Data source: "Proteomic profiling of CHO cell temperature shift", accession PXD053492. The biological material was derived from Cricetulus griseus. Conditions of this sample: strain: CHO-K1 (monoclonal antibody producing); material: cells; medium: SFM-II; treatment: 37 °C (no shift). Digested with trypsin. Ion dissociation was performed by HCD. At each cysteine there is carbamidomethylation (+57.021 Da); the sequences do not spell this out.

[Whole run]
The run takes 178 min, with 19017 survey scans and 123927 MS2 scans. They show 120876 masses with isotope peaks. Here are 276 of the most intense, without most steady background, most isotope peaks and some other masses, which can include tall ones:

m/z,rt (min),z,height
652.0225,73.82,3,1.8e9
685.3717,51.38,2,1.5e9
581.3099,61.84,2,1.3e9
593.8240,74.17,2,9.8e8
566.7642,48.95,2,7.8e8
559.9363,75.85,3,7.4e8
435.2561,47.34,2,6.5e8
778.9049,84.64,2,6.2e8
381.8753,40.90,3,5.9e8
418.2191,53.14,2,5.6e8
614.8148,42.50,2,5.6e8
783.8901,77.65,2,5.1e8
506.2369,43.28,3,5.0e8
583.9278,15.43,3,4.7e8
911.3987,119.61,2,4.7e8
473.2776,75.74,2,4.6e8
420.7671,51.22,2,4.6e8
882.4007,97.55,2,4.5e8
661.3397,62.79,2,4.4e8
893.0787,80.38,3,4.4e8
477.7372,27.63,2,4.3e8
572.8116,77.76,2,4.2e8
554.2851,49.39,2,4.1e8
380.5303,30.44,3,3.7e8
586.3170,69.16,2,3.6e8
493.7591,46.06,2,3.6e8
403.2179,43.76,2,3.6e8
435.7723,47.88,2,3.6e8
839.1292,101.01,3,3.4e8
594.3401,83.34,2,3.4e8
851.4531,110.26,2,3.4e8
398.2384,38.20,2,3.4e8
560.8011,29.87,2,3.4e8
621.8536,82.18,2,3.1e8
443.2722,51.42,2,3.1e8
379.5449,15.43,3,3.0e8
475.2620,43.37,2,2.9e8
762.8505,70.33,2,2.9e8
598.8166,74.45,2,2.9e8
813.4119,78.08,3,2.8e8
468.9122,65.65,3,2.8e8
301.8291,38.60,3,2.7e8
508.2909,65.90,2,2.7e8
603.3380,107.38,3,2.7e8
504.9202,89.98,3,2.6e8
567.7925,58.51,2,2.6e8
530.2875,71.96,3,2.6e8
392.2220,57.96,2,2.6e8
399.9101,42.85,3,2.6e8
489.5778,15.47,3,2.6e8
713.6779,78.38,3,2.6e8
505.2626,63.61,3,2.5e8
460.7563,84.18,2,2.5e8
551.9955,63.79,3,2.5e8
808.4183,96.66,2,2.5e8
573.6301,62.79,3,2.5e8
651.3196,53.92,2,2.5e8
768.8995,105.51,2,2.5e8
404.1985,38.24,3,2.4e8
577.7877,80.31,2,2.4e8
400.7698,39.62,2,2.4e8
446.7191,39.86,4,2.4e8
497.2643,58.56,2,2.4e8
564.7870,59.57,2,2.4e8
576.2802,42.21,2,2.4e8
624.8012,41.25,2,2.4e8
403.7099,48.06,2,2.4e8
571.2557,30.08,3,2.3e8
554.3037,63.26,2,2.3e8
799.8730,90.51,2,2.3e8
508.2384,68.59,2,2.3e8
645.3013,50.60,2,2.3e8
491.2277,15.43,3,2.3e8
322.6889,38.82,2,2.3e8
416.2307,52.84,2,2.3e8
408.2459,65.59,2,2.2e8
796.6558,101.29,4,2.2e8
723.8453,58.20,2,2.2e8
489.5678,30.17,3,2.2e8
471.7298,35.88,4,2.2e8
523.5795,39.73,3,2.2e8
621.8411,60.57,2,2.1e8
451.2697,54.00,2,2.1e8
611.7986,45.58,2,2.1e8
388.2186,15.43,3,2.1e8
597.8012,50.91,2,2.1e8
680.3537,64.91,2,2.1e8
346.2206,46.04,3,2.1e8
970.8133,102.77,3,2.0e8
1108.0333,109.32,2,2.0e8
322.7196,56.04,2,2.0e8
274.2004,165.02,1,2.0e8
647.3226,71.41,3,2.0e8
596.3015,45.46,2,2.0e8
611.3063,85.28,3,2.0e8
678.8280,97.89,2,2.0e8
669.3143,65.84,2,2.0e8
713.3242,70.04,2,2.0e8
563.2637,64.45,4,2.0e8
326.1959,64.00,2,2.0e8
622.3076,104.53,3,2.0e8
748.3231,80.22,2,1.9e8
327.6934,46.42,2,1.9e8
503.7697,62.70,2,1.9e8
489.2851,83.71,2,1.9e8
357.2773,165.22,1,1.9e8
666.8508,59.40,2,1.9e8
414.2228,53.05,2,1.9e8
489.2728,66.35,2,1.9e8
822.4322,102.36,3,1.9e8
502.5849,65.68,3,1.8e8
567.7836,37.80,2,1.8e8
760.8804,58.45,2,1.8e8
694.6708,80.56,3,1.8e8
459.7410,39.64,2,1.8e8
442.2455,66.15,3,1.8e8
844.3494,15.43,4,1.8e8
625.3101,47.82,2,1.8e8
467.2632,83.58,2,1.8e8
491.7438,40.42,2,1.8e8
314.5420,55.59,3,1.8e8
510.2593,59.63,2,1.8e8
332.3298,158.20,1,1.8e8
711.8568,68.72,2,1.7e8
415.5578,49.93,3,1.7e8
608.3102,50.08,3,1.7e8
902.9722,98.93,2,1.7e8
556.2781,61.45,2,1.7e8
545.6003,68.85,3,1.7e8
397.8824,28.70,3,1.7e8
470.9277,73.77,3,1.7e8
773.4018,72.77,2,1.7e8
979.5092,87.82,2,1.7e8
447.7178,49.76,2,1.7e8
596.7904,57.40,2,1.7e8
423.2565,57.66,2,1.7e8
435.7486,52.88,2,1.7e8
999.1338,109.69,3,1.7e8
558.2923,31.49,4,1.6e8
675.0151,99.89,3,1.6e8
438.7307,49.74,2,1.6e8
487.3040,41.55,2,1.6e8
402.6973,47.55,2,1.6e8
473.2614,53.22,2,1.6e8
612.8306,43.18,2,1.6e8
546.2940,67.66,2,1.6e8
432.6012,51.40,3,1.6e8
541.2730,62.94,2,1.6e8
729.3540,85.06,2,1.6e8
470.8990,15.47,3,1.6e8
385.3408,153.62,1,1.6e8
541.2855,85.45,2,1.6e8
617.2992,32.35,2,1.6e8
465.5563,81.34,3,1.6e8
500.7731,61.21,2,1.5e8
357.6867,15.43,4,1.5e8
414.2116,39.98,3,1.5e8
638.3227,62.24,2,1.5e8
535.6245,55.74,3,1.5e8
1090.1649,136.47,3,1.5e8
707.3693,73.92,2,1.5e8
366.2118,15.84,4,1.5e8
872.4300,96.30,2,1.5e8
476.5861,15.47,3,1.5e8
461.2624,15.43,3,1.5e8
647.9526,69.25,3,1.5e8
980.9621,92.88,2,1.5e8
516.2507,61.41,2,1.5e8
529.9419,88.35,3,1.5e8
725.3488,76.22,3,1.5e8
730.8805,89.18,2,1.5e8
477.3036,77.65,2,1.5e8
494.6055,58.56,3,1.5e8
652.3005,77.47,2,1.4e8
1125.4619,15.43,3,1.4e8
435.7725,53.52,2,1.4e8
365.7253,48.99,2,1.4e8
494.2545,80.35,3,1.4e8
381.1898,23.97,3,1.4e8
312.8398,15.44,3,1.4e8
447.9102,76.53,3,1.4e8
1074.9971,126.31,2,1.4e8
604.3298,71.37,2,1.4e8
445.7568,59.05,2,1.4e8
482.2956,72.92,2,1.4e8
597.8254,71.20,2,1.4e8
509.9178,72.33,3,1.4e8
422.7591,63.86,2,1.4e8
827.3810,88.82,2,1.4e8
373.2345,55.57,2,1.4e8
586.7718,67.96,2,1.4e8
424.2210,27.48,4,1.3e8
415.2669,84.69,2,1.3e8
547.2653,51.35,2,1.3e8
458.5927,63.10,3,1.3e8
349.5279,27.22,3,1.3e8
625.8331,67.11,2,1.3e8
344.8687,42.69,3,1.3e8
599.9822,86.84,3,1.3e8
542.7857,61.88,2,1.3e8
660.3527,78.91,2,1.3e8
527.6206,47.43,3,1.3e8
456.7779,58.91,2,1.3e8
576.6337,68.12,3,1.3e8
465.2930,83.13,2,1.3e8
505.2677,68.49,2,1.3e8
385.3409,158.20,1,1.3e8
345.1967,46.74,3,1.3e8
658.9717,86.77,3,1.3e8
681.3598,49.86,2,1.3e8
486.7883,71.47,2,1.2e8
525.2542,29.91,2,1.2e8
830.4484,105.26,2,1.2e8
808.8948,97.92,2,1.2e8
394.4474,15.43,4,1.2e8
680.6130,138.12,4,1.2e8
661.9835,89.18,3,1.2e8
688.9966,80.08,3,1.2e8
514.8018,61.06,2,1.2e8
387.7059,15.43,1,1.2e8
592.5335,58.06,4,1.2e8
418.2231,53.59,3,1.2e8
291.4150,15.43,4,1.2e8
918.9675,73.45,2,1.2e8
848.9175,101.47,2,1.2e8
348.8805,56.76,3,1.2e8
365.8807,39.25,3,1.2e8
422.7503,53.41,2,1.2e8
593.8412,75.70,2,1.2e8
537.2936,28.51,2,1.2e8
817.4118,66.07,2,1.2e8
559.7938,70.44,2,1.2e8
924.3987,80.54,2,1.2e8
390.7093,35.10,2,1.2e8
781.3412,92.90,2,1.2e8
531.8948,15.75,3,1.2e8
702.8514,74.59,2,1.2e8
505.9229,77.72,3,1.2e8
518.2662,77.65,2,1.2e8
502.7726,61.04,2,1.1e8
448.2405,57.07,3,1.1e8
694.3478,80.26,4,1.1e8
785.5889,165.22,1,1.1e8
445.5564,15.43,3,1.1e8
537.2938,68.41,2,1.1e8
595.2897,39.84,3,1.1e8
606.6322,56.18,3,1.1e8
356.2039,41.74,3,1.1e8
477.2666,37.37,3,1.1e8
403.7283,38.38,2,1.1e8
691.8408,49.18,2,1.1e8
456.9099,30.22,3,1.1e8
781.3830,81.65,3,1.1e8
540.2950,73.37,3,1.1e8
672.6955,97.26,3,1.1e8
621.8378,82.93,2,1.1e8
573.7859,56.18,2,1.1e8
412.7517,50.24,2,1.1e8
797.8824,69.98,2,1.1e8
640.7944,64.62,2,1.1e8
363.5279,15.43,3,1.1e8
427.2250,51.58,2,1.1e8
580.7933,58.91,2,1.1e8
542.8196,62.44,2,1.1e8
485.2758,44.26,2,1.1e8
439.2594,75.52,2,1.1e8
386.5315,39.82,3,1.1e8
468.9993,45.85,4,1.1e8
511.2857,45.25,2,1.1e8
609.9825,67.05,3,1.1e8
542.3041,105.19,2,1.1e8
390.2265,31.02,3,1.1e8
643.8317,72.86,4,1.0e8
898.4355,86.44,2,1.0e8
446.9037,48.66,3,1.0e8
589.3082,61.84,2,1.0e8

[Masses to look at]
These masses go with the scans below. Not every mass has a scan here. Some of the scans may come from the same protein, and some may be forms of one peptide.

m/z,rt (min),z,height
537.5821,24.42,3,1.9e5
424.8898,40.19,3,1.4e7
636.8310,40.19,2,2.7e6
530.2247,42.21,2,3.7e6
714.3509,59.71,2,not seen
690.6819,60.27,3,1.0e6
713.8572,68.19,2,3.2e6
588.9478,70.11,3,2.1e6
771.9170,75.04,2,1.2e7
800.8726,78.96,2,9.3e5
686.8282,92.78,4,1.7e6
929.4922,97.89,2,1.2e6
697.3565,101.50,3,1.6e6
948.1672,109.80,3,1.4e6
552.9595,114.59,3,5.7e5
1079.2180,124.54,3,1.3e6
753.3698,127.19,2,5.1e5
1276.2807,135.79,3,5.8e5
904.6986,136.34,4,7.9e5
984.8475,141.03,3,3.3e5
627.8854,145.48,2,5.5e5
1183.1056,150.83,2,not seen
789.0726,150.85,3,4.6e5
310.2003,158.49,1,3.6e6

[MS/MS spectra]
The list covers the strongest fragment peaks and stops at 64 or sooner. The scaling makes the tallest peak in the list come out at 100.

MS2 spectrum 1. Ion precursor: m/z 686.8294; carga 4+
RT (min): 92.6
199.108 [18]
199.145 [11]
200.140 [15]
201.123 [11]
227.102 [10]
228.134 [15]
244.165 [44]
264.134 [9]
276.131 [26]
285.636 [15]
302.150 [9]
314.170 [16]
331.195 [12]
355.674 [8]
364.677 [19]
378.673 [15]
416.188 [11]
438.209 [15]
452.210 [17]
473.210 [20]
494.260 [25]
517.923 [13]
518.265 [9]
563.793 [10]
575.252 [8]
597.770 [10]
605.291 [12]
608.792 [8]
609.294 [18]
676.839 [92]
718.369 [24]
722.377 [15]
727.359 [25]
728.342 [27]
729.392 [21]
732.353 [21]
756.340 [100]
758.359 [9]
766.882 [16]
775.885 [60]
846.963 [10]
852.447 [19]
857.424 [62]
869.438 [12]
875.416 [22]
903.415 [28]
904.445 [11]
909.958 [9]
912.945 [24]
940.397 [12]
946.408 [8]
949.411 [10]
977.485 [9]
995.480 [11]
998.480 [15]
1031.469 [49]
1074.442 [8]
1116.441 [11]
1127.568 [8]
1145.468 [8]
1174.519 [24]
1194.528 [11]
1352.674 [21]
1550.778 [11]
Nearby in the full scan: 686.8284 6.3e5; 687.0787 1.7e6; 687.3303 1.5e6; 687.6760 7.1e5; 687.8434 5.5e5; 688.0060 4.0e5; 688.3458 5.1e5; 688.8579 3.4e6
Match: SRGDGPWFQYPTPEKEFIDYSPK (near certain)
Source protein: NADH dehydrogenase [ubiquinone] 1 beta subcomplex subunit 5, mitochondrial (Ndufb5, G3I1D5)
Peak assignments: 199.11 (internal PT) | 227.10 (internal PE) | 244.17 (y2) | 285.64 (b6++) | 314.17 (y3-NH3) | 331.20 (y3) | 378.67 (b7++) | 416.19 (b4) | 452.21 (b8++) | 473.21 (b5) | 494.26 (y4) | 563.79 (y9++) | 597.77 (b10++) | 609.29 (y5) | 676.84 (y11++) | 718.37 (y12-H2O++) | 722.38 (y6) | 727.36 (y12++) | 728.34 (a7) | 756.34 (b7) | 766.88 (y13-H2O++) | 775.89 (y13++) | 857.42 (y14++) | 869.44 (y7) | 875.42 (a8) | 903.42 (b8) | 912.95 (y15-NH3++) | 998.48 (y8) | 1031.47 (b9) | 1194.53 (b10) | 1352.67 (y11) | 1550.78 (y13)

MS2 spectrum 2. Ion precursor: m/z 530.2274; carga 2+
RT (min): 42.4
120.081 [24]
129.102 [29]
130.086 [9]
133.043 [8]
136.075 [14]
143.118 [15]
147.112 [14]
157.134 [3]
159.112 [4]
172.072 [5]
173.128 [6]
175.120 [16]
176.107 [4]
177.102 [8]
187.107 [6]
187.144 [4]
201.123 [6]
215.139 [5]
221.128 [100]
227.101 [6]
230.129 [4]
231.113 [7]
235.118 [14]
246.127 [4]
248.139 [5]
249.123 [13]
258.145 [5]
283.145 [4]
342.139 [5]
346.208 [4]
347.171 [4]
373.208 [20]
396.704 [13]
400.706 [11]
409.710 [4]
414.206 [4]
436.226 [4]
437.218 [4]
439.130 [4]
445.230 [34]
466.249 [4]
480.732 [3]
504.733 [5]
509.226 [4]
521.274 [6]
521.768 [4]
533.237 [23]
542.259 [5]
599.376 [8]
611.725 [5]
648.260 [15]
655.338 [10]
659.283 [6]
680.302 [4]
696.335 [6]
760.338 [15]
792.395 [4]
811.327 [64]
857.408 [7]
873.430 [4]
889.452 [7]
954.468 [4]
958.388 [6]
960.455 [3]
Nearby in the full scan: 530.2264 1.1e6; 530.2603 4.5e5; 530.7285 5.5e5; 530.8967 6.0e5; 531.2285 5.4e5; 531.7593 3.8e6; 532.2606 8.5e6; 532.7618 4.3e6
Match: TFYDCPEK (near certain)
Source protein: NADH dehydrogenase [ubiquinone] 1 beta subcomplex subunit 5, mitochondrial (Ndufb5, G3I1D5)
Peak assignments: 120.08 (imm(F)) | 129.10 (y1-H2O) | 130.09 (y1-NH3) | 133.04 (imm(C(cam))) | 136.08 (imm(Y)) | 147.11 (y1) | 221.13 (a2) | 227.10 (internal PE) | 231.11 (b2-H2O) | 249.12 (b2) | 258.15 (y2-H2O) | 373.21 (y3) | 439.13 (internal YDC) | 533.24 (y4) | 648.26 (y5) | 811.33 (y6) | 958.39 (y7)

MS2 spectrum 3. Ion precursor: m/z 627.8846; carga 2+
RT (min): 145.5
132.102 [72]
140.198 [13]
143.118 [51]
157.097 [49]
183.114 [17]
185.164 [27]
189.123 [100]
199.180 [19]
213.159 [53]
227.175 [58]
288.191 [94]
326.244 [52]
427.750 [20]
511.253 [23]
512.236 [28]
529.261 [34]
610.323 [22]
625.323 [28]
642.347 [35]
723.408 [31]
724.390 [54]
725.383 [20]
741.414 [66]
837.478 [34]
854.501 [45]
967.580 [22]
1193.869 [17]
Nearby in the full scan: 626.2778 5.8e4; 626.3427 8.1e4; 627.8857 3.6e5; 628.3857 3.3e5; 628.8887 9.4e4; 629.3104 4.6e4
Match: IDNSVLVLIVGL (near certain)
Source protein: Apoptosis-inducing factor 1, mitochondrial (H671_xg19977, A0A061HZ30)
Peak assignments: 132.10 (y1) | 157.10 (internal VG) | 185.16 (internal VL-CO) | 189.12 (y2) | 199.18 (internal LI-CO) | 213.16 (internal VL) | 227.18 (internal LI) | 288.19 (y3) | 326.24 (internal LVL) | 511.25 (b5-H2O) | 512.24 (b5-NH3) | 529.26 (b5) | 625.32 (b6-NH3) | 642.35 (b6) | 723.41 (b7-H2O) | 724.39 (b7-NH3) | 741.41 (b7) | 837.48 (b8-NH3) | 854.50 (b8) | 967.58 (b9)

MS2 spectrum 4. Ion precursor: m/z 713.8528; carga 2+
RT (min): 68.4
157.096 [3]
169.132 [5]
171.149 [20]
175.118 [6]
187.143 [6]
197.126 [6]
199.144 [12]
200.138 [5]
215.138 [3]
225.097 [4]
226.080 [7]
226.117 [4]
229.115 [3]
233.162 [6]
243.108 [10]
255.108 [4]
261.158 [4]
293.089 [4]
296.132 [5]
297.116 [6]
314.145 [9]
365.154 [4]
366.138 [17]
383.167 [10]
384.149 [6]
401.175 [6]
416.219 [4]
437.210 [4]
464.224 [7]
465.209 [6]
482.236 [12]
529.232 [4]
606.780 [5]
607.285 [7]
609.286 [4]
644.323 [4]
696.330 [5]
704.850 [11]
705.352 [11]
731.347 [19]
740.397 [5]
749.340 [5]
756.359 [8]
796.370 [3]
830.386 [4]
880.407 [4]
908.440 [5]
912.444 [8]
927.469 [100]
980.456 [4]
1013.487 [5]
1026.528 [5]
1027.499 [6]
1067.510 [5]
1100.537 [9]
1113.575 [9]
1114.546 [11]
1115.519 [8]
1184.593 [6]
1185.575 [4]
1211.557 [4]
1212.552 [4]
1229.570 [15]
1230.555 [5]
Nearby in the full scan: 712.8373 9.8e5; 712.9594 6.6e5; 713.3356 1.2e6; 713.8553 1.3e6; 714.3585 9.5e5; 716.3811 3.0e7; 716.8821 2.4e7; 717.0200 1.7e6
Match: QNASVPVPELCGR (very likely)
Source protein: Zyxin (Zyx, A0A8C2L6K0)
Peak assignments: 169.13 (internal VP-CO) | 175.12 (y1) | 197.13 (internal VP) | 225.10 (b2-H2O) | 226.08 (b2-NH3) | 243.11 (b2) | 296.13 (b3-H2O) | 297.12 (b3-NH3) | 314.15 (b3) | 383.17 (b4-H2O) | 384.15 (b4-NH3) | 401.18 (b4) | 482.24 (b5-H2O) | 696.33 (internal PVPELC) | 704.85 (prec-H2O++) | 705.35 (prec-NH3++) | 731.35 (y6) | 927.47 (y8) | 1026.53 (y9) | 1113.58 (y10) | 1184.59 (y11)

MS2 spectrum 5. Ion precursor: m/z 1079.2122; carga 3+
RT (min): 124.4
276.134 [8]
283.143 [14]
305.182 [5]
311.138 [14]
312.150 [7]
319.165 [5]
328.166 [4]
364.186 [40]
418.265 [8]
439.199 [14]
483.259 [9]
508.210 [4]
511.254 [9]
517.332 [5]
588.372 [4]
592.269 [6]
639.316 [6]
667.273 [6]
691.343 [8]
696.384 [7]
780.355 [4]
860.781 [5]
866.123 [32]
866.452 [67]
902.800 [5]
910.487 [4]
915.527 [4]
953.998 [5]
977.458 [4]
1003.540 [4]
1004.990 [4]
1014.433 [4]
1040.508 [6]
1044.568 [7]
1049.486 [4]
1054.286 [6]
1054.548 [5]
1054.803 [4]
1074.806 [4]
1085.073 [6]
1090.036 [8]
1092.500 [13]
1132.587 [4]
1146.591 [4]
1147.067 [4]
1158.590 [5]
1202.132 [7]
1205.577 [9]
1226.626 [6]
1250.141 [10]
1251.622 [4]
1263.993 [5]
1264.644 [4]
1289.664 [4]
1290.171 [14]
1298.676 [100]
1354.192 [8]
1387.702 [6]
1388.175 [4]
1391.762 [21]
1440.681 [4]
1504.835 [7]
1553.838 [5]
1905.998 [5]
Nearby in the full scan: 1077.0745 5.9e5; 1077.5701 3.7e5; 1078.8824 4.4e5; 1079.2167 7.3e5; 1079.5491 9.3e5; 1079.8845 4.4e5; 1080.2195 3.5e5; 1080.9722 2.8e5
Match: SIYFQPPSFYVSAQ(+0.98)DLPHIENGGVAVLTGK (toss-up) / SIYFQPPSFYVSAQDLPHIENGGVAVLTGK as its M+1 isotope (long shot)
Source protein: Apoptosis-inducing factor 1, mitochondrial (H671_xg19977, A0A061HZ30)
Peak assignments (top candidate): 305.18 (y3) | 364.19 (b3) | 418.27 (y4) | 439.20 (internal YFQ) | 483.26 (a4) | 511.25 (b4) | 517.33 (y5) | 588.37 (y6) | 639.32 (b5) | 691.34 (internal PPSFYV) | 696.38 (y14++) | 866.45 (y17-NH3++) | 910.49 (y18++) | 915.53 (y10) | 954.00 (y19++) | 1003.54 (y20++) | 1044.57 (y11) | 1085.07 (y21++) | 1158.59 (y22++) | 1290.17 (y25-H2O++) | 1354.19 (y26-H2O++) | 1391.76 (y14) | 1504.84 (y15)

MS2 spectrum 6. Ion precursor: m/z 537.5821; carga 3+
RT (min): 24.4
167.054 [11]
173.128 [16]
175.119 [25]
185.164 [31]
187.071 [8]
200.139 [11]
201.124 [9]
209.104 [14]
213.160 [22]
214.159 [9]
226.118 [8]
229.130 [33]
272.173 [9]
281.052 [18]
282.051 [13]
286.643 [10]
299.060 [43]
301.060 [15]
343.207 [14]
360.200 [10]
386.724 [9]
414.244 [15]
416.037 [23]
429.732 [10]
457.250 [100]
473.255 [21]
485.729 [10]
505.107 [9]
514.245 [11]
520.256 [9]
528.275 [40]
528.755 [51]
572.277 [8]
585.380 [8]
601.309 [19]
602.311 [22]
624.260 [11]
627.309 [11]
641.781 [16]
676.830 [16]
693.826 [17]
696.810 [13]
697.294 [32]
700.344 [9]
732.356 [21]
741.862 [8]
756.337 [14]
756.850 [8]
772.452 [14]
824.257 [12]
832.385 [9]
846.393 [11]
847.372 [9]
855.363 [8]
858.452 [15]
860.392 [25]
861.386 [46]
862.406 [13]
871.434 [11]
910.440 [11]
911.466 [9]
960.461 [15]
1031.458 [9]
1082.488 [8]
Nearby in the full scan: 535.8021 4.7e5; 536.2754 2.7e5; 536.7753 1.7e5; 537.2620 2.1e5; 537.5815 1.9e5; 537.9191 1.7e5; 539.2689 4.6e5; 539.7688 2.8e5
Match: VTQGGHCGEDGVAAPR (near certain)
Source protein: Zinc finger protein 307 (LOC100765350, G3HPX5)
Peak assignments: 173.13 (a2) | 175.12 (y1) | 201.12 (b2) | 272.17 (y2) | 343.21 (y3) | 414.24 (y4) | 641.78 (y13++) | 696.81 (y14-H2O++) | 697.29 (y14-NH3++) | 756.34 (y15++) | 871.43 (y9) | 1031.46 (y10)

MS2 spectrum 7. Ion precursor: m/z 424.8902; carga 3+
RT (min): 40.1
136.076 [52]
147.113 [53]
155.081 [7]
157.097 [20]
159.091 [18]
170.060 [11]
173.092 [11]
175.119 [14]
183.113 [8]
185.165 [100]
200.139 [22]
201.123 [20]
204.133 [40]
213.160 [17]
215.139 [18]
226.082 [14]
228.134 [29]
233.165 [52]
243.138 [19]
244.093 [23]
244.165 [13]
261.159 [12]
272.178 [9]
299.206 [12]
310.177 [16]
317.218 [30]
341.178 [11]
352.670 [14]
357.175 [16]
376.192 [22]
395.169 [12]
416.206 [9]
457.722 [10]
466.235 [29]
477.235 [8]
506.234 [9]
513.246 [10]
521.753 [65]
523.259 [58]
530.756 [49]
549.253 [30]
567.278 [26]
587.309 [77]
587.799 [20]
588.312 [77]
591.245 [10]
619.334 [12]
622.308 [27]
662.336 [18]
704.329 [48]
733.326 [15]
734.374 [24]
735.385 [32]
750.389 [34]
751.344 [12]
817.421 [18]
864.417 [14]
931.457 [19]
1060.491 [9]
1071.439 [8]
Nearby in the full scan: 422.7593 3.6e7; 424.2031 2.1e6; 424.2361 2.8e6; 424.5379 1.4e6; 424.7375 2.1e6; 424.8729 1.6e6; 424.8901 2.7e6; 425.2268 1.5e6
Match: VIENLHDAAYK (near certain)
Source protein: Cytochrome b-c1 complex subunit 2, mitochondrial (LOC100750822, G3IGA2)
Peak assignments: 136.08 (imm(Y)) | 147.11 (y1) | 185.17 (a2) | 200.14 (internal NL-CO) | 213.16 (b2) | 226.08 (internal EN-H2O) | 228.13 (internal NL) | 244.09 (internal EN) | 310.18 (y2) | 352.67 (y6++) | 357.18 (internal IEN) | 395.17 (internal HDAA) | 457.72 (y8-NH3++) | 466.24 (y8++) | 521.75 (y9-H2O++) | 530.76 (y9++) | 567.28 (y5) | 587.31 (y10++) | 704.33 (y6) | 817.42 (y7) | 931.46 (y8) | 1060.49 (y9)

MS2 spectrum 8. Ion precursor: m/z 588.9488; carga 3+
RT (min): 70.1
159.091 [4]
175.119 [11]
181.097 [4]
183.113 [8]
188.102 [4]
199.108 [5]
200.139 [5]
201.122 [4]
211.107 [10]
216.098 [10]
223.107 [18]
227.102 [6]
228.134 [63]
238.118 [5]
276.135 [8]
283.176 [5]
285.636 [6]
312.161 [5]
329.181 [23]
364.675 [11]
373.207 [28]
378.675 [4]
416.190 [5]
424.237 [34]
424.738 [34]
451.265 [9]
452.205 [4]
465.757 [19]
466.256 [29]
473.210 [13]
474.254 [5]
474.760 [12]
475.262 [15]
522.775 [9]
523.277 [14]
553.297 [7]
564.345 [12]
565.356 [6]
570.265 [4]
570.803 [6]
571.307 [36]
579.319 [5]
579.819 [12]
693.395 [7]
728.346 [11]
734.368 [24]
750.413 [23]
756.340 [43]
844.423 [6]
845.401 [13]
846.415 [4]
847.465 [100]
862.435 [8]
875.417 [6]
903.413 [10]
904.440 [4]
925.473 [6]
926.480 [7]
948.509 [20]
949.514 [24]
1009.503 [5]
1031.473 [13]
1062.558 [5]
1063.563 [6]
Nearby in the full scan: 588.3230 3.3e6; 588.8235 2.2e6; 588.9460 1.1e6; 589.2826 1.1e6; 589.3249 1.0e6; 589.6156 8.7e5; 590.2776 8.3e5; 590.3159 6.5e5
Relative to scan 1, this peptide measures about 979.46 Da lighter. Shared peaks include that scan's b4, b5, b6++, b7, b7++, b8, b8++ and b9. Moved by the same mass: scan 1's y11 to 373.21 (y3 here), y13 to 571.31 (y5 here).
Match: SRGDGPWFQYPTPEK (near certain)
Source protein: NADH dehydrogenase [ubiquinone] 1 beta subcomplex subunit 5, mitochondrial (Ndufb5, G3I1D5)
Peak assignments: 159.09 (imm(W)) | 285.64 (b6++) | 373.21 (y3) | 378.68 (b7++) | 416.19 (b4) | 452.21 (b8++) | 473.21 (b5) | 474.25 (y4) | 553.30 (y5-H2O) | 570.27 (b6) | 571.31 (y5) | 728.35 (a7) | 734.37 (y6) | 756.34 (b7) | 844.42 (y7-H2O) | 845.40 (y7-NH3) | 862.44 (y7) | 875.42 (a8) | 903.41 (b8) | 1009.50 (y8) | 1031.47 (b9)
Probably co-isolated: LNTPGELYIR (2+, m/z 588.33): 175.12 (y1) | 228.13 (b2) | 329.18 (b3) | 451.27 (y3) | 693.40 (y5) | 750.41 (y6) | 847.47 (y7) | 1062.56 (y9)

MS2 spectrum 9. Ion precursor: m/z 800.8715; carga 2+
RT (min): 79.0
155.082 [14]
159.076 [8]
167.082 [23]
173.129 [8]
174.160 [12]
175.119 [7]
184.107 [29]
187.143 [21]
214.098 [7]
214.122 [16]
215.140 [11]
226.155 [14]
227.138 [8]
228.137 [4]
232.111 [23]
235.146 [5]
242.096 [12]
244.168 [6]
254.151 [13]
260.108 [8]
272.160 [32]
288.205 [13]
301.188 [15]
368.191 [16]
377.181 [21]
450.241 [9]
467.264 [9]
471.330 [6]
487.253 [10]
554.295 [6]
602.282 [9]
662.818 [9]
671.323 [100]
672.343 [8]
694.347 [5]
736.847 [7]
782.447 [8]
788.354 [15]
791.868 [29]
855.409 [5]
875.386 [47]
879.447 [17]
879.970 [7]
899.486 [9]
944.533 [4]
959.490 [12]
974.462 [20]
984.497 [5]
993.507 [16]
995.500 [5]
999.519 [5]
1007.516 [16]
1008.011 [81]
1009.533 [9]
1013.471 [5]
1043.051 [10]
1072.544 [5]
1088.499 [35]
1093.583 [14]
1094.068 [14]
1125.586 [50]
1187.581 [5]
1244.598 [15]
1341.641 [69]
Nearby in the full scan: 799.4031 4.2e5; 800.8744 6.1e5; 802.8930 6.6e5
Match: QMPGVNVSWDGEGPK (near certain)
Source protein: Dihydrolipoamide acetyltransferase component of pyruvate dehydrogenase complex (Pdhx, A0A9J7GBZ7)
Peak assignments: 155.08 (internal PG) | 226.16 (y2-H2O) | 227.14 (y2-NH3) | 232.11 (a2) | 242.10 (b2-H2O) | 244.17 (y2) | 254.15 (internal PGV) | 260.11 (b2) | 301.19 (y3) | 467.26 (internal PGVNV) | 487.25 (y5) | 554.30 (internal PGVNVS) | 602.28 (y6) | 662.82 (y13-NH3++) | 671.32 (y13++) | 736.85 (y14++) | 788.35 (y7) | 791.87 (prec-H2O++) | 875.39 (y8) | 974.46 (y9) | 1088.50 (y10) | 1187.58 (y11) | 1244.60 (y12) | 1341.64 (y13)

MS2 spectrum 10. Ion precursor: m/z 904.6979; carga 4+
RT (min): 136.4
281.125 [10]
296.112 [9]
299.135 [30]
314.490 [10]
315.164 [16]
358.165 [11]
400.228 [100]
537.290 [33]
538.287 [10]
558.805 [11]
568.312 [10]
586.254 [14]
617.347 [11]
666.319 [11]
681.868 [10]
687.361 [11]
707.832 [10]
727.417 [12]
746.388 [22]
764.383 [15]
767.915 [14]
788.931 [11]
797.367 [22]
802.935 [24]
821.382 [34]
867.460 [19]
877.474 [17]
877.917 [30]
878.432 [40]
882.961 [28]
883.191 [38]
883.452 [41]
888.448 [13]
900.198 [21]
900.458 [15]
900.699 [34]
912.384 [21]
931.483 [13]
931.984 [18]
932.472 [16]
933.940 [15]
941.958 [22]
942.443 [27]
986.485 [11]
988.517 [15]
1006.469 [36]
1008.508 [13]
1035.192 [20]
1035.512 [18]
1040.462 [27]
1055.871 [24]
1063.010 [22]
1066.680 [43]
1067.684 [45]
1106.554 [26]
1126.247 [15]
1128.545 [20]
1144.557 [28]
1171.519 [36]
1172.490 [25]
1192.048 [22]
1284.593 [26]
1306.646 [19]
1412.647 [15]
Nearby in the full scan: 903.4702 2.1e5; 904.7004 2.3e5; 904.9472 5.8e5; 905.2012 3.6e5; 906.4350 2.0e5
Match: SPGGPGPLTLKEVEELEQLTQQLMQDMEHPQR (near certain)
Source protein: Zyxin (Zyx, A0A8C2L6K0)
Peak assignments: 281.13 (b4-H2O) | 299.14 (b4) | 400.23 (y3) | 537.29 (y4) | 558.81 (b12-H2O++) | 586.25 (y9++) | 617.35 (b13++) | 666.32 (y5) | 681.87 (b14++) | 746.39 (b15++) | 764.38 (b9) | 797.37 (y6) | 802.94 (b16++) | 821.38 (y13++) | 867.46 (b17++) | 877.47 (b10) | 877.92 (y14++) | 900.20 (prec-H2O++++) | 900.46 (prec-NH3++++) | 912.38 (y7) | 931.48 (b18++) | 931.98 (b18++ isotope) | 941.96 (y15++) | 1006.47 (y16++) | 1040.46 (y8) | 1063.01 (y17++) | 1106.55 (y28+++) | 1144.56 (y30+++) | 1171.52 (y9) | 1192.05 (y19++) | 1284.59 (y10) | 1412.65 (y11)

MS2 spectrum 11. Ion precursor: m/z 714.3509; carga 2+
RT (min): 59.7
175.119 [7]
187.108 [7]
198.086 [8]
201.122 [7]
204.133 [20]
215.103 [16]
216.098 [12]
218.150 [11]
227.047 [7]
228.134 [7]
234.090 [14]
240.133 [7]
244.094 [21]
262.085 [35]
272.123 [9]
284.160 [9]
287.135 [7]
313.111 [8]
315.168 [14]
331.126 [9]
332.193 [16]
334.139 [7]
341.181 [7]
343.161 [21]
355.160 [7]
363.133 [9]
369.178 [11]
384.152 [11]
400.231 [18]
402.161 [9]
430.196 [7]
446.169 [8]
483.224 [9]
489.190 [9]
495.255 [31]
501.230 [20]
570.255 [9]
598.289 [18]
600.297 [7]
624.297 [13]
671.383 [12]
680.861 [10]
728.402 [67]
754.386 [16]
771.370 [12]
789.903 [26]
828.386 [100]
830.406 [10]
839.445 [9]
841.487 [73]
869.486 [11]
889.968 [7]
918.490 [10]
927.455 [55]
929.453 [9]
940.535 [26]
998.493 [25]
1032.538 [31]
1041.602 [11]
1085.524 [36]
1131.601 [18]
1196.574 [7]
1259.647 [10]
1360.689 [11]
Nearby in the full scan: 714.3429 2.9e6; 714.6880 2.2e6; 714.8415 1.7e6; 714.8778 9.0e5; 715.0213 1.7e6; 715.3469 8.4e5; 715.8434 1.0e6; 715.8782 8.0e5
Against scan 4, this peptide measures about 1.00 Da heavier. Shared peaks include that scan's y1 and y8. Moved by the same mass: that scan's b4 to 402.16.
Match: QN(+0.98)ASVPVPELCGR (toss-up) / Q(+0.98)NASVPVPELCGR (toss-up)
Source protein: Zyxin (Zyx, A0A8C2L6K0)
Peak assignments (top candidate): 175.12 (y1) | 216.10 (a2) | 244.09 (b2) | 287.14 (a3) | 384.15 (b4-H2O) | 402.16 (b4) | 483.22 (b5-H2O) | 501.23 (b5) | 598.29 (b6) | 830.41 (y7) | 927.46 (y8) | 1196.57 (b11)

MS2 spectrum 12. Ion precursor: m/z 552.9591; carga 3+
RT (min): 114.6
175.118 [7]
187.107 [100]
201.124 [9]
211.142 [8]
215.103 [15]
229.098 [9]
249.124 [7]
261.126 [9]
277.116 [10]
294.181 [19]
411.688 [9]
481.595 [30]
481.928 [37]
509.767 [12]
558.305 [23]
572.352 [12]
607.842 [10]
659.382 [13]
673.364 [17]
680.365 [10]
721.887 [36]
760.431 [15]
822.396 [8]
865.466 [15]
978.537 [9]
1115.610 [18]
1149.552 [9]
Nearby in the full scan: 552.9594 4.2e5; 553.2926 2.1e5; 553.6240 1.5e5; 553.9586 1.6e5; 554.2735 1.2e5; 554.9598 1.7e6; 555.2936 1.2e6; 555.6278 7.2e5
Match: DVPMVHLDEITLFK (near certain)
Source protein: Actin, cytoplasmic 1 (H671_4g12234, A0A069C7Y3)
Peak assignments: 187.11 (a2) | 215.10 (b2) | 229.10 (internal PM) | 294.18 (y2) | 481.60 (y12+++) | 481.93 (y12+++ isotope) | 558.31 (y9++) | 607.84 (y10++) | 673.36 (y11++) | 721.89 (y12++) | 865.47 (y7) | 978.54 (y8) | 1115.61 (y9) | 1149.55 (b10)

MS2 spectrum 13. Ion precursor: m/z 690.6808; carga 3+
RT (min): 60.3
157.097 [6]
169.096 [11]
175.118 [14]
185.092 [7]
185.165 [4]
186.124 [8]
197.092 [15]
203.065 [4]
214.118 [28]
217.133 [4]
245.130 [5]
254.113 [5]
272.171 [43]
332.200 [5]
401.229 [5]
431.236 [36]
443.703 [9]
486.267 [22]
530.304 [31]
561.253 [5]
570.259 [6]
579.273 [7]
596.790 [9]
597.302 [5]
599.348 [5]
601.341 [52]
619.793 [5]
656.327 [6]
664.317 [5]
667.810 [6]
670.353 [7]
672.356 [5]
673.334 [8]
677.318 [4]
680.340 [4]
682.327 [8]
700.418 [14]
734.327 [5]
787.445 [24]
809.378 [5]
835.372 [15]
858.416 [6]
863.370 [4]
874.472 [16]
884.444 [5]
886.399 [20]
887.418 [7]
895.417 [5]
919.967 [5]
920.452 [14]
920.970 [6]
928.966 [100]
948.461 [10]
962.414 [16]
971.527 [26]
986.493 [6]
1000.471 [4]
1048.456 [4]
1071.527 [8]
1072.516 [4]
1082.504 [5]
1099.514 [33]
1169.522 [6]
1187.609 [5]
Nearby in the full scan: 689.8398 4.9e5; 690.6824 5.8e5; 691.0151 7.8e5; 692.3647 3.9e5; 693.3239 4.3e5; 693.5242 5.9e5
Match: VNPFRPGDSEPSSVAVGAQR (near certain)
Source protein: Zyxin (Zyx, A0A8C2L6K0)
Peak assignments: 157.10 (internal VG) | 175.12 (y1) | 185.09 (internal PS) | 186.12 (a2) | 197.09 (b2-NH3) | 203.07 (internal DS) | 214.12 (b2) | 217.13 (internal PF-CO) | 245.13 (internal PF) | 401.23 (internal PFR) | 431.24 (y4) | 486.27 (y10++) | 530.30 (y5) | 601.34 (y6) | 700.42 (y7) | 787.45 (y8) | 874.47 (y9) | 884.44 (b18++) | 919.97 (y18-H2O++) | 920.45 (y18-NH3++) | 928.97 (y18++) | 948.46 (b19++) | 971.53 (y10) | 1071.53 (a10) | 1082.50 (b10-NH3) | 1099.51 (b10) | 1187.61 (y12)

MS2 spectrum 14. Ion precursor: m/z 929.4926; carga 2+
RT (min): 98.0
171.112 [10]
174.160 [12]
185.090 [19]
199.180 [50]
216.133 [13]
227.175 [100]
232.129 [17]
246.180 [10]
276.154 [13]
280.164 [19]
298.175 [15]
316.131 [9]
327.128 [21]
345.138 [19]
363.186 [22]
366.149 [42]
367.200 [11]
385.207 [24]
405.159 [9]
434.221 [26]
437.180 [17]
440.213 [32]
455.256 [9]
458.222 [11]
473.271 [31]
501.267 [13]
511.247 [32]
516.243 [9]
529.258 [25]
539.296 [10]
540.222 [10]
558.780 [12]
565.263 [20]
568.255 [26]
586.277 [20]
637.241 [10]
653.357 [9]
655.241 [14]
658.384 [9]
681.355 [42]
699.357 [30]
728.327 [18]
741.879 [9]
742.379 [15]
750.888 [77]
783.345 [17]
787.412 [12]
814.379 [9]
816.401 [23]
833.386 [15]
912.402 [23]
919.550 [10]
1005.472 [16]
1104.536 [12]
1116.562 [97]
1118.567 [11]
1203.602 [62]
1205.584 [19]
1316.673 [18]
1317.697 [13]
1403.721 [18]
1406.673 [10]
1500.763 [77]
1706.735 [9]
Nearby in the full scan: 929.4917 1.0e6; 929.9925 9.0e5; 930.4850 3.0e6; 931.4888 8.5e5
Match: ILMPSLSPTMEQGNIVK (near certain)
Source protein: Dihydrolipoamide acetyltransferase component of pyruvate dehydrogenase complex (Pdhx, A0A9J7GBZ7)
Peak assignments: 185.09 (internal PS) | 199.18 (a2) | 227.18 (b2) | 246.18 (y2) | 280.16 (internal PSL-H2O) | 298.18 (internal PSL) | 316.13 (internal MPS) | 385.21 (internal PSLS) | 501.27 (y9-H2O++) | 558.78 (y10++) | 658.38 (y6) | 741.88 (y14-H2O++) | 742.38 (y14-NH3++) | 750.89 (y14++) | 787.41 (y7) | 816.40 (y15++) | 1116.56 (y10) | 1203.60 (y11) | 1316.67 (y12) | 1403.72 (y13) | 1500.76 (y14)

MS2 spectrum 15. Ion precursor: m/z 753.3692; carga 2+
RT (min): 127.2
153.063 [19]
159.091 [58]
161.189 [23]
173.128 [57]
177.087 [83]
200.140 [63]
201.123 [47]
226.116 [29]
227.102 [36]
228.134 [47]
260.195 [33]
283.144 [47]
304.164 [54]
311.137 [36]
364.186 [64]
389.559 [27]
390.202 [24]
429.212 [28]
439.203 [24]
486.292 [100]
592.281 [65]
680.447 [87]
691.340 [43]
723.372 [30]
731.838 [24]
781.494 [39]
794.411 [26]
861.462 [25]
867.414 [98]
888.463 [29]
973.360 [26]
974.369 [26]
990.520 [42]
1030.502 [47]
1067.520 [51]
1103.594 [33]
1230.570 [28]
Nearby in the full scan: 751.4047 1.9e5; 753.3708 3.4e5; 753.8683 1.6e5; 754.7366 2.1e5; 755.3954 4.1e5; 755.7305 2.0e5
Match: SIYFQPPSFYVSA (near certain)
Source protein: Apoptosis-inducing factor 1, mitochondrial (H671_xg19977, A0A061HZ30)
Peak assignments: 173.13 (a2) | 177.09 (y2) | 201.12 (b2) | 364.19 (b3) | 429.21 (internal PPSF) | 691.34 (internal PPSFYV) | 1067.52 (b9) | 1230.57 (b10)

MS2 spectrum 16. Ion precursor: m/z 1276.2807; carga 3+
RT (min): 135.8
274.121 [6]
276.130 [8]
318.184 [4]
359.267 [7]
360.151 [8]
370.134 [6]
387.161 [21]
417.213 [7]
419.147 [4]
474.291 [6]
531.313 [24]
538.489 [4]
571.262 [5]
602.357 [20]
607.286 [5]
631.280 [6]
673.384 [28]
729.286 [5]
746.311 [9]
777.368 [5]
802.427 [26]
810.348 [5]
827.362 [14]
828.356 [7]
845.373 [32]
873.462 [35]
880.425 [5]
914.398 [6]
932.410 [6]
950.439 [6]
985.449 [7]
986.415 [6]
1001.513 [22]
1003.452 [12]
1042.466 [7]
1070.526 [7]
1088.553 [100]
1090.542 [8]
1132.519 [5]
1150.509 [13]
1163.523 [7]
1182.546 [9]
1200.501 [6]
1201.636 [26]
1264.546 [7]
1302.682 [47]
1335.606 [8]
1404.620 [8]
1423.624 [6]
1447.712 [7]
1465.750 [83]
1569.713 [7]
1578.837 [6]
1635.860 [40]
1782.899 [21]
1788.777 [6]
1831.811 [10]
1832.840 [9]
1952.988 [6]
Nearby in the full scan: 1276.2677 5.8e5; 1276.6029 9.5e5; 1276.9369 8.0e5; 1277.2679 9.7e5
Match: GSNQPFDVSAFNASYSDSGLFGIYTISQAEAAGDVIK (very likely)
Source protein: Cytochrome b-c1 complex subunit 2, mitochondrial (LOC100750822, G3IGA2)
Peak assignments: 359.27 (y3) | 360.15 (internal PFD) | 370.13 (b4-NH3) | 387.16 (b4) | 474.29 (y4) | 531.31 (y5) | 602.36 (y6) | 631.28 (b6) | 673.38 (y7) | 729.29 (b7-NH3) | 746.31 (b7) | 802.43 (y8) | 827.36 (b8-H2O) | 828.36 (b8-NH3) | 845.37 (b8) | 873.46 (y9) | 914.40 (b9-H2O) | 932.41 (b9) | 985.45 (b10-H2O) | 986.42 (b10-NH3) | 1001.51 (y10) | 1003.45 (b10) | 1088.55 (y11) | 1132.52 (b11-H2O) | 1150.51 (b11) | 1201.64 (y12) | 1264.55 (b12) | 1302.68 (y13) | 1335.61 (b13) | 1404.62 (b14-H2O) | 1465.75 (y14) | 1578.84 (y15) | 1635.86 (y16) | 1782.90 (y17) | 1832.84 (y35-H2O++)

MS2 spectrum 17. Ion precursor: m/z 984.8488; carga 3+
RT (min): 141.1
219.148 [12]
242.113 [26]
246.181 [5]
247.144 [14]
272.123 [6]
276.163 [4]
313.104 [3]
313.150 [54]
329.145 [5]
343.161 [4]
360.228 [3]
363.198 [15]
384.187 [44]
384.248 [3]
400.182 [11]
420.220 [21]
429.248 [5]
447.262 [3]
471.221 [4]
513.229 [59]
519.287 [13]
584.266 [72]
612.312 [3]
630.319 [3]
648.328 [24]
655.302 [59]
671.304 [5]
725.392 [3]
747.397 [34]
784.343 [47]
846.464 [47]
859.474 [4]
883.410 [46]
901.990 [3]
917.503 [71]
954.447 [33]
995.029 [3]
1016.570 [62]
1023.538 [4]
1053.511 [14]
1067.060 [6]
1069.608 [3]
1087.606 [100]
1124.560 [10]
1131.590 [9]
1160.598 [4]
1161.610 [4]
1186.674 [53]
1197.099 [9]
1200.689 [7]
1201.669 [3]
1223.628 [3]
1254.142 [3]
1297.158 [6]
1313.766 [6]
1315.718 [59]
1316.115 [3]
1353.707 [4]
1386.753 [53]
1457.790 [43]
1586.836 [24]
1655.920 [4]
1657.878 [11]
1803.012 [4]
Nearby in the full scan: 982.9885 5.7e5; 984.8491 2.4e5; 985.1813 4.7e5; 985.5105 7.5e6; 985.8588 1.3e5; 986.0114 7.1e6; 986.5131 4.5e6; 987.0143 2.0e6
Match: VFLSLMESGWFDNLLLDIDKADAIVK (near certain)
Source protein: Serrate RNA effector molecule homolog (Srrt, A0A8C2QCB9)
Peak assignments: 219.15 (a2) | 246.18 (y2) | 247.14 (b2) | 360.23 (b3) | 429.25 (b4-H2O) | 447.26 (b4) | 859.47 (y8) | 901.99 (y16++) | 995.03 (y17++) | 1023.54 (y18++) | 1067.06 (y19++) | 1069.61 (y10-H2O) | 1087.61 (y10) | 1131.59 (y20++) | 1160.60 (b20-NH3++) | 1197.10 (y21++) | 1200.69 (y11) | 1297.16 (y23++) | 1313.77 (y12) | 1353.71 (y24++) | 1655.92 (y15) | 1803.01 (y16)

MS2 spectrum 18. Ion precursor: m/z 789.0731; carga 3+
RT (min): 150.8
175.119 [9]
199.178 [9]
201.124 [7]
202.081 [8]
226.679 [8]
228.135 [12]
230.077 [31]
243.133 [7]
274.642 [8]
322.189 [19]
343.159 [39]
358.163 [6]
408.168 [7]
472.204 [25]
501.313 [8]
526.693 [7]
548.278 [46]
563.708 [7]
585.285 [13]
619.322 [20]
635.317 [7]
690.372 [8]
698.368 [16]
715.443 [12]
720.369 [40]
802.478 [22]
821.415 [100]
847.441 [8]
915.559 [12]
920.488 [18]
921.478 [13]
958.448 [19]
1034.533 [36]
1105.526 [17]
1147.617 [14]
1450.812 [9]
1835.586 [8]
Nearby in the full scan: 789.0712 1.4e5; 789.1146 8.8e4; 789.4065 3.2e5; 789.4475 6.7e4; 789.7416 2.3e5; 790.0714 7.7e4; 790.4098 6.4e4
Match: NDIEILMEFLLNVTTAPEFR (near certain)
Source protein: Cytochrome b-c1 complex subunit 2, mitochondrial (LOC100750822, G3IGA2)
Peak assignments: 175.12 (y1) | 201.12 (internal VT) | 202.08 (a2) | 228.14 (internal LN) | 230.08 (b2) | 243.13 (internal IE) | 274.64 (y4++) | 322.19 (y2) | 343.16 (b3) | 358.16 (internal DIE) | 472.20 (b4) | 548.28 (y4) | 585.29 (b5) | 619.32 (y5) | 698.37 (b6) | 720.37 (y6) | 821.42 (y7) | 920.49 (y8) | 958.45 (b8) | 1034.53 (y9) | 1105.53 (b9) | 1147.62 (y10)

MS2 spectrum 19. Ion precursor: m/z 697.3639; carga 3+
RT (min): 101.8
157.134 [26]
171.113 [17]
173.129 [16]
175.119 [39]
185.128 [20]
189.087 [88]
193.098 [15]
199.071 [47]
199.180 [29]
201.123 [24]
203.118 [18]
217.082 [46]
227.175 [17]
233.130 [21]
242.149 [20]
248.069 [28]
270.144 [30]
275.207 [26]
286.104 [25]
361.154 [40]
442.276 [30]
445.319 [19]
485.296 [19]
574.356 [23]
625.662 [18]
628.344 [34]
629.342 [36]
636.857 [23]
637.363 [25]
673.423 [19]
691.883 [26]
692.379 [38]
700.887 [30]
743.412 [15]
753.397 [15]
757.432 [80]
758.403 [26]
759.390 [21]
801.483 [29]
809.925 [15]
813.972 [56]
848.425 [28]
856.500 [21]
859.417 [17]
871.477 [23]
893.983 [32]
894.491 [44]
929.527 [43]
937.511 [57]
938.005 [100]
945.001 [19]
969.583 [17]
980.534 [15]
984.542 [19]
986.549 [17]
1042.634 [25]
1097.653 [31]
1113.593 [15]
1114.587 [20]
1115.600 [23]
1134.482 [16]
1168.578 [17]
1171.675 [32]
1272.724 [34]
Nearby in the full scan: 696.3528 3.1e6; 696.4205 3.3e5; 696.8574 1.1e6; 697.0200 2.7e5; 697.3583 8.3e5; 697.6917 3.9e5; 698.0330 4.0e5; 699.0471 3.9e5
Match: DTSCLLQTELQQVEGLKK (near certain)
Source protein: RUN and FYVE domain-containing protein 1 (I79_012578, G3HP72)
Peak assignments: 171.11 (internal GL) | 189.09 (a2) | 199.07 (b2-H2O) | 199.18 (internal LL-CO) | 217.08 (b2) | 227.18 (internal LL) | 242.15 (internal LQ) | 248.07 (internal SC) | 275.21 (y2) | 286.10 (b3-H2O) | 361.15 (internal SCL) | 445.32 (y4) | 574.36 (y5) | 628.34 (y11-NH3++) | 636.86 (y11++) | 637.36 (y11++ isotope) | 673.42 (y6) | 691.88 (y12-H2O++) | 692.38 (y12-NH3++) | 700.89 (y12++) | 757.43 (y13++) | 801.48 (y7) | 813.97 (y14++) | 893.98 (y15++) | 894.49 (y15++ isotope) | 929.53 (y8) | 937.51 (y16++) | 938.01 (y16++ isotope) | 1042.63 (y9) | 1171.68 (y10) | 1272.72 (y11)

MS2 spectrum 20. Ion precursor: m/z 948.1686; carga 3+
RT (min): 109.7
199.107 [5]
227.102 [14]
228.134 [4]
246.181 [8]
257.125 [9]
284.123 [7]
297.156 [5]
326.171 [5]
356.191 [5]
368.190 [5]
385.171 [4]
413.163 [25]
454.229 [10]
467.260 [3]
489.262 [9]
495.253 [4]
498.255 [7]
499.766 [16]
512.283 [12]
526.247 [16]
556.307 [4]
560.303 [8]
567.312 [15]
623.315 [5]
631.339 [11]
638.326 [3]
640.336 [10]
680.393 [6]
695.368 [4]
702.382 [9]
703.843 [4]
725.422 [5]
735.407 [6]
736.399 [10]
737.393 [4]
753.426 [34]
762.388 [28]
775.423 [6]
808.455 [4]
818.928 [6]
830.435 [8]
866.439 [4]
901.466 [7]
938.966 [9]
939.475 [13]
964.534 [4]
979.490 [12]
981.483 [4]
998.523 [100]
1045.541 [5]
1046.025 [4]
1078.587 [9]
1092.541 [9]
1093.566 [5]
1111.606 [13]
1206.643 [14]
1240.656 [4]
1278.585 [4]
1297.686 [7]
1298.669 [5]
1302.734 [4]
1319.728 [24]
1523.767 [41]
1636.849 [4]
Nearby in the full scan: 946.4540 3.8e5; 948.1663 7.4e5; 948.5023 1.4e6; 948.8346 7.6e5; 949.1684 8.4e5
Match: unassigned

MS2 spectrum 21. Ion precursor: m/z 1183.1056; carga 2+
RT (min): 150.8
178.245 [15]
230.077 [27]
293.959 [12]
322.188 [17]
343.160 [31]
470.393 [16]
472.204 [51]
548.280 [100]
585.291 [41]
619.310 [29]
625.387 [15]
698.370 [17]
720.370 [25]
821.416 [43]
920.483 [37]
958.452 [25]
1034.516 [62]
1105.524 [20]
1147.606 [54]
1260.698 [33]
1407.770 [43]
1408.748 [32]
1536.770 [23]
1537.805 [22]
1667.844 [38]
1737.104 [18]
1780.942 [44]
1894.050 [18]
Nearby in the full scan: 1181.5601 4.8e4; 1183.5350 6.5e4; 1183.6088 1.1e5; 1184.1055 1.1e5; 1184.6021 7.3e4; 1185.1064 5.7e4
Same neutral mass as scan 18, in a different charge state and at about the same time. Shared peaks include scan 18's y2, y4, y5, y6, y7, y8, y9 and y10.
Match: NDIEILMEFLLNVTTAPEFR (near certain)
Source protein: Cytochrome b-c1 complex subunit 2, mitochondrial (LOC100750822, G3IGA2)
Peak assignments: 230.08 (b2) | 322.19 (y2) | 343.16 (b3) | 472.20 (b4) | 548.28 (y4) | 585.29 (b5) | 619.31 (y5) | 698.37 (b6) | 720.37 (y6) | 821.42 (y7) | 920.48 (y8) | 958.45 (b8) | 1034.52 (y9) | 1105.52 (b9) | 1147.61 (y10) | 1260.70 (y11) | 1407.77 (y12) | 1667.84 (y14) | 1780.94 (y15)

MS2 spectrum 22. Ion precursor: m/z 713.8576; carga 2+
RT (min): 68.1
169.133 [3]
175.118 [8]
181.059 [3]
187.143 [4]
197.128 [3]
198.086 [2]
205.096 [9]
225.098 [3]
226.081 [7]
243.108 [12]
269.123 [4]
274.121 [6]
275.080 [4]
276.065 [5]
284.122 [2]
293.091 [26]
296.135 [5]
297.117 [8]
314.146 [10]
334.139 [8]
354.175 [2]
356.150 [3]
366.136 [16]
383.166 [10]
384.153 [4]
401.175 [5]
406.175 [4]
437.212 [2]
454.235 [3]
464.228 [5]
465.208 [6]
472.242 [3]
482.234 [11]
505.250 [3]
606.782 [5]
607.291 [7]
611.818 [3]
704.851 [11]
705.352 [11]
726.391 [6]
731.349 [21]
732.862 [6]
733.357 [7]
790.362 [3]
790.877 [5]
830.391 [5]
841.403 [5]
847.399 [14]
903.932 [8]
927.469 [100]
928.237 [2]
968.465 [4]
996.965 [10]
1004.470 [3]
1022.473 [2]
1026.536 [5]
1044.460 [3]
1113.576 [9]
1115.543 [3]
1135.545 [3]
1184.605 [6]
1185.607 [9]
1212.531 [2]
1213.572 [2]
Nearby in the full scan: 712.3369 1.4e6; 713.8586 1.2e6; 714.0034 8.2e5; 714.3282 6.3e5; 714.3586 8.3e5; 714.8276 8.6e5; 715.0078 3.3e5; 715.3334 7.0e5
Same precursor as scan 4 and at about the same time. Shared peaks include scan 4's b3, b4, y1, y6, y8, y9, y10 and y11.
Match: QNASVPVPELCGR (near certain)
Source protein: Zyxin (Zyx, A0A8C2L6K0)
Peak assignments: 169.13 (internal VP-CO) | 175.12 (y1) | 197.13 (internal VP) | 225.10 (b2-H2O) | 226.08 (b2-NH3) | 243.11 (b2) | 274.12 (internal LC) | 296.14 (b3-H2O) | 297.12 (b3-NH3) | 314.15 (b3) | 383.17 (b4-H2O) | 384.15 (b4-NH3) | 401.18 (b4) | 482.23 (b5-H2O) | 505.25 (y4) | 704.85 (prec-H2O++) | 705.35 (prec-NH3++) | 731.35 (y6) | 927.47 (y8) | 1026.54 (y9) | 1113.58 (y10) | 1184.61 (y11) | 1185.61 (y11 isotope)

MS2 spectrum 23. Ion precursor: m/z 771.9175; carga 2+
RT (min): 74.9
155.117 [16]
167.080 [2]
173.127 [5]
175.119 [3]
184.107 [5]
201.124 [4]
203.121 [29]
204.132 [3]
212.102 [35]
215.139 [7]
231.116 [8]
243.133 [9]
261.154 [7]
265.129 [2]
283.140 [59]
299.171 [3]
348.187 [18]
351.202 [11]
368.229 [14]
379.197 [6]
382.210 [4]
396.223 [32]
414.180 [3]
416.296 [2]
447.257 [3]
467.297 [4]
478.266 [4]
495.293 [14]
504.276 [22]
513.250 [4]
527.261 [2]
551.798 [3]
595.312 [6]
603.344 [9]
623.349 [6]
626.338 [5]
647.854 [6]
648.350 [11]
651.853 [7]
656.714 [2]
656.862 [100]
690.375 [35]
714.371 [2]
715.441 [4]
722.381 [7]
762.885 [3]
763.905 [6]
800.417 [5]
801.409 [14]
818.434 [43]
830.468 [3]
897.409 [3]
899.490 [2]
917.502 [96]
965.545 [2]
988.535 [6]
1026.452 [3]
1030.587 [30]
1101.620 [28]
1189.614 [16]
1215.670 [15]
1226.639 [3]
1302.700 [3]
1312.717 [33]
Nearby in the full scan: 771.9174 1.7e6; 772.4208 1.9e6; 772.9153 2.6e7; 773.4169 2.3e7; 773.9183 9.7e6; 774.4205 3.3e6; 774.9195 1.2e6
Match: VMPNAIVQSVGVSGGK (near certain)
Source protein: Apoptosis-inducing factor 1, mitochondrial (H671_xg19977, A0A061HZ30)
Peak assignments: 184.11 (internal PN-CO) | 203.12 (a2) | 204.13 (y2) | 212.10 (internal PN) | 231.12 (b2) | 261.15 (y3) | 283.14 (internal PNA) | 299.17 (internal NAI) | 348.19 (y4) | 396.22 (internal PNAI) | 414.18 (internal MPNA) | 447.26 (y5) | 495.29 (internal PNAIV) | 504.28 (y6) | 513.25 (b5) | 603.34 (y7) | 623.35 (internal PNAIVQ) | 626.34 (b6) | 647.85 (y14-H2O++) | 648.35 (y14-NH3++) | 656.86 (y14++) | 690.38 (y8) | 722.38 (y15++) | 800.42 (y9-H2O) | 801.41 (y9-NH3) | 818.43 (y9) | 899.49 (y10-H2O) | 917.50 (y10) | 1030.59 (y11) | 1101.62 (y12) | 1215.67 (y13) | 1312.72 (y14)

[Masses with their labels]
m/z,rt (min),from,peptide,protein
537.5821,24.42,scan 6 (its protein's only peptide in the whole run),VTQGGHCGEDGVAAPR,Zinc finger protein 307 (G3HPX5) (rests on one peptide)
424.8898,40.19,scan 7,VIENLHDAAYK,"Cytochrome b-c1 complex subunit 2, mitochondrial (G3IGA2)"
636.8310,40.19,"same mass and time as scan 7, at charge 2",VIENLHDAAYK,"Cytochrome b-c1 complex subunit 2, mitochondrial (G3IGA2)"
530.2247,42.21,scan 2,TFYDCPEK,Ndufb5
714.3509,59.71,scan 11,QN(+0.98)ASVPVPELCGR (site uncertain),Zyx
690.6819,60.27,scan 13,VNPFRPGDSEPSSVAVGAQR,Zyx
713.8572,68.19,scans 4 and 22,QNASVPVPELCGR,Zyx
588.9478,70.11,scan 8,SRGDGPWFQYPTPEK,Ndufb5
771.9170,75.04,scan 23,VMPNAIVQSVGVSGGK,"Apoptosis-inducing factor 1, mitochondrial (A0A061HZ30)"
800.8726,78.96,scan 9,QMPGVNVSWDGEGPK,Pdhx
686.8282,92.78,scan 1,SRGDGPWFQYPTPEKEFIDYSPK,Ndufb5
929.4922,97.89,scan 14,ILMPSLSPTMEQGNIVK,Pdhx
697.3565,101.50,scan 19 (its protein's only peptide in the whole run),DTSCLLQTELQQVEGLKK,RUN and FYVE domain-containing protein 1 (G3HP72) (rests on one peptide)
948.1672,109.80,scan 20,unlabelled,-
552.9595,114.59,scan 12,DVPMVHLDEITLFK,"Actin, cytoplasmic 1 (A0A069C7Y3)"
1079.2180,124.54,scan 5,SIYFQPPSFYVSAQ(+0.98)DLPHIENGGVAVLTGK (uncertain),"Apoptosis-inducing factor 1, mitochondrial (A0A061HZ30)"
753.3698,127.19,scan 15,SIYFQPPSFYVSA,"Apoptosis-inducing factor 1, mitochondrial (A0A061HZ30)"
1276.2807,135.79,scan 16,GSNQPFDVSAFNASYSDSGLFGIYTISQAEAAGDVIK,"Cytochrome b-c1 complex subunit 2, mitochondrial (G3IGA2)"
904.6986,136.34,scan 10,SPGGPGPLTLKEVEELEQLTQQLMQDMEHPQR,Zyx
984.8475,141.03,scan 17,VFLSLMESGWFDNLLLDIDKADAIVK,Srrt
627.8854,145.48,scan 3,IDNSVLVLIVGL,"Apoptosis-inducing factor 1, mitochondrial (A0A061HZ30)"
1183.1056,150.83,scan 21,NDIEILMEFLLNVTTAPEFR,"Cytochrome b-c1 complex subunit 2, mitochondrial (G3IGA2)"
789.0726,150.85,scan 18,NDIEILMEFLLNVTTAPEFR,"Cytochrome b-c1 complex subunit 2, mitochondrial (G3IGA2)"
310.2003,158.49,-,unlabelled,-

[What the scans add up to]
- Scans 1, 2 and 8: 3 peptides of NADH dehydrogenase [ubiquinone] 1 beta subcomplex subunit 5, mitochondrial (Ndufb5, G3I1D5). These scans cover residues 124-131 and 162-184 of its 189 residues.
- Scans 3, 5, 15 and 23: 4 peptides of Apoptosis-inducing factor 1, mitochondrial (H671_xg19977, A0A061HZ30). These scans cover residues 84-95, 222-251 and 383-398 of its 633 residues.
- Scans 4, 10, 11, 13 and 22: 3 peptides of Zyxin (Zyx, A0A8C2L6K0). These scans cover residues 38-57, 337-368 and 381-393 of its 579 residues.
- Scans 7, 16, 18 and 21: 3 peptides of Cytochrome b-c1 complex subunit 2, mitochondrial (LOC100750822, G3IGA2). These scans cover residues 128-147, 173-183 and 316-352 of its 453 residues.
- Scans 9 and 14: 2 peptides of Dihydrolipoamide acetyltransferase component of pyruvate dehydrogenase complex (Pdhx, A0A9J7GBZ7). These scans cover residues 59-75 and 345-359 of its 504 residues.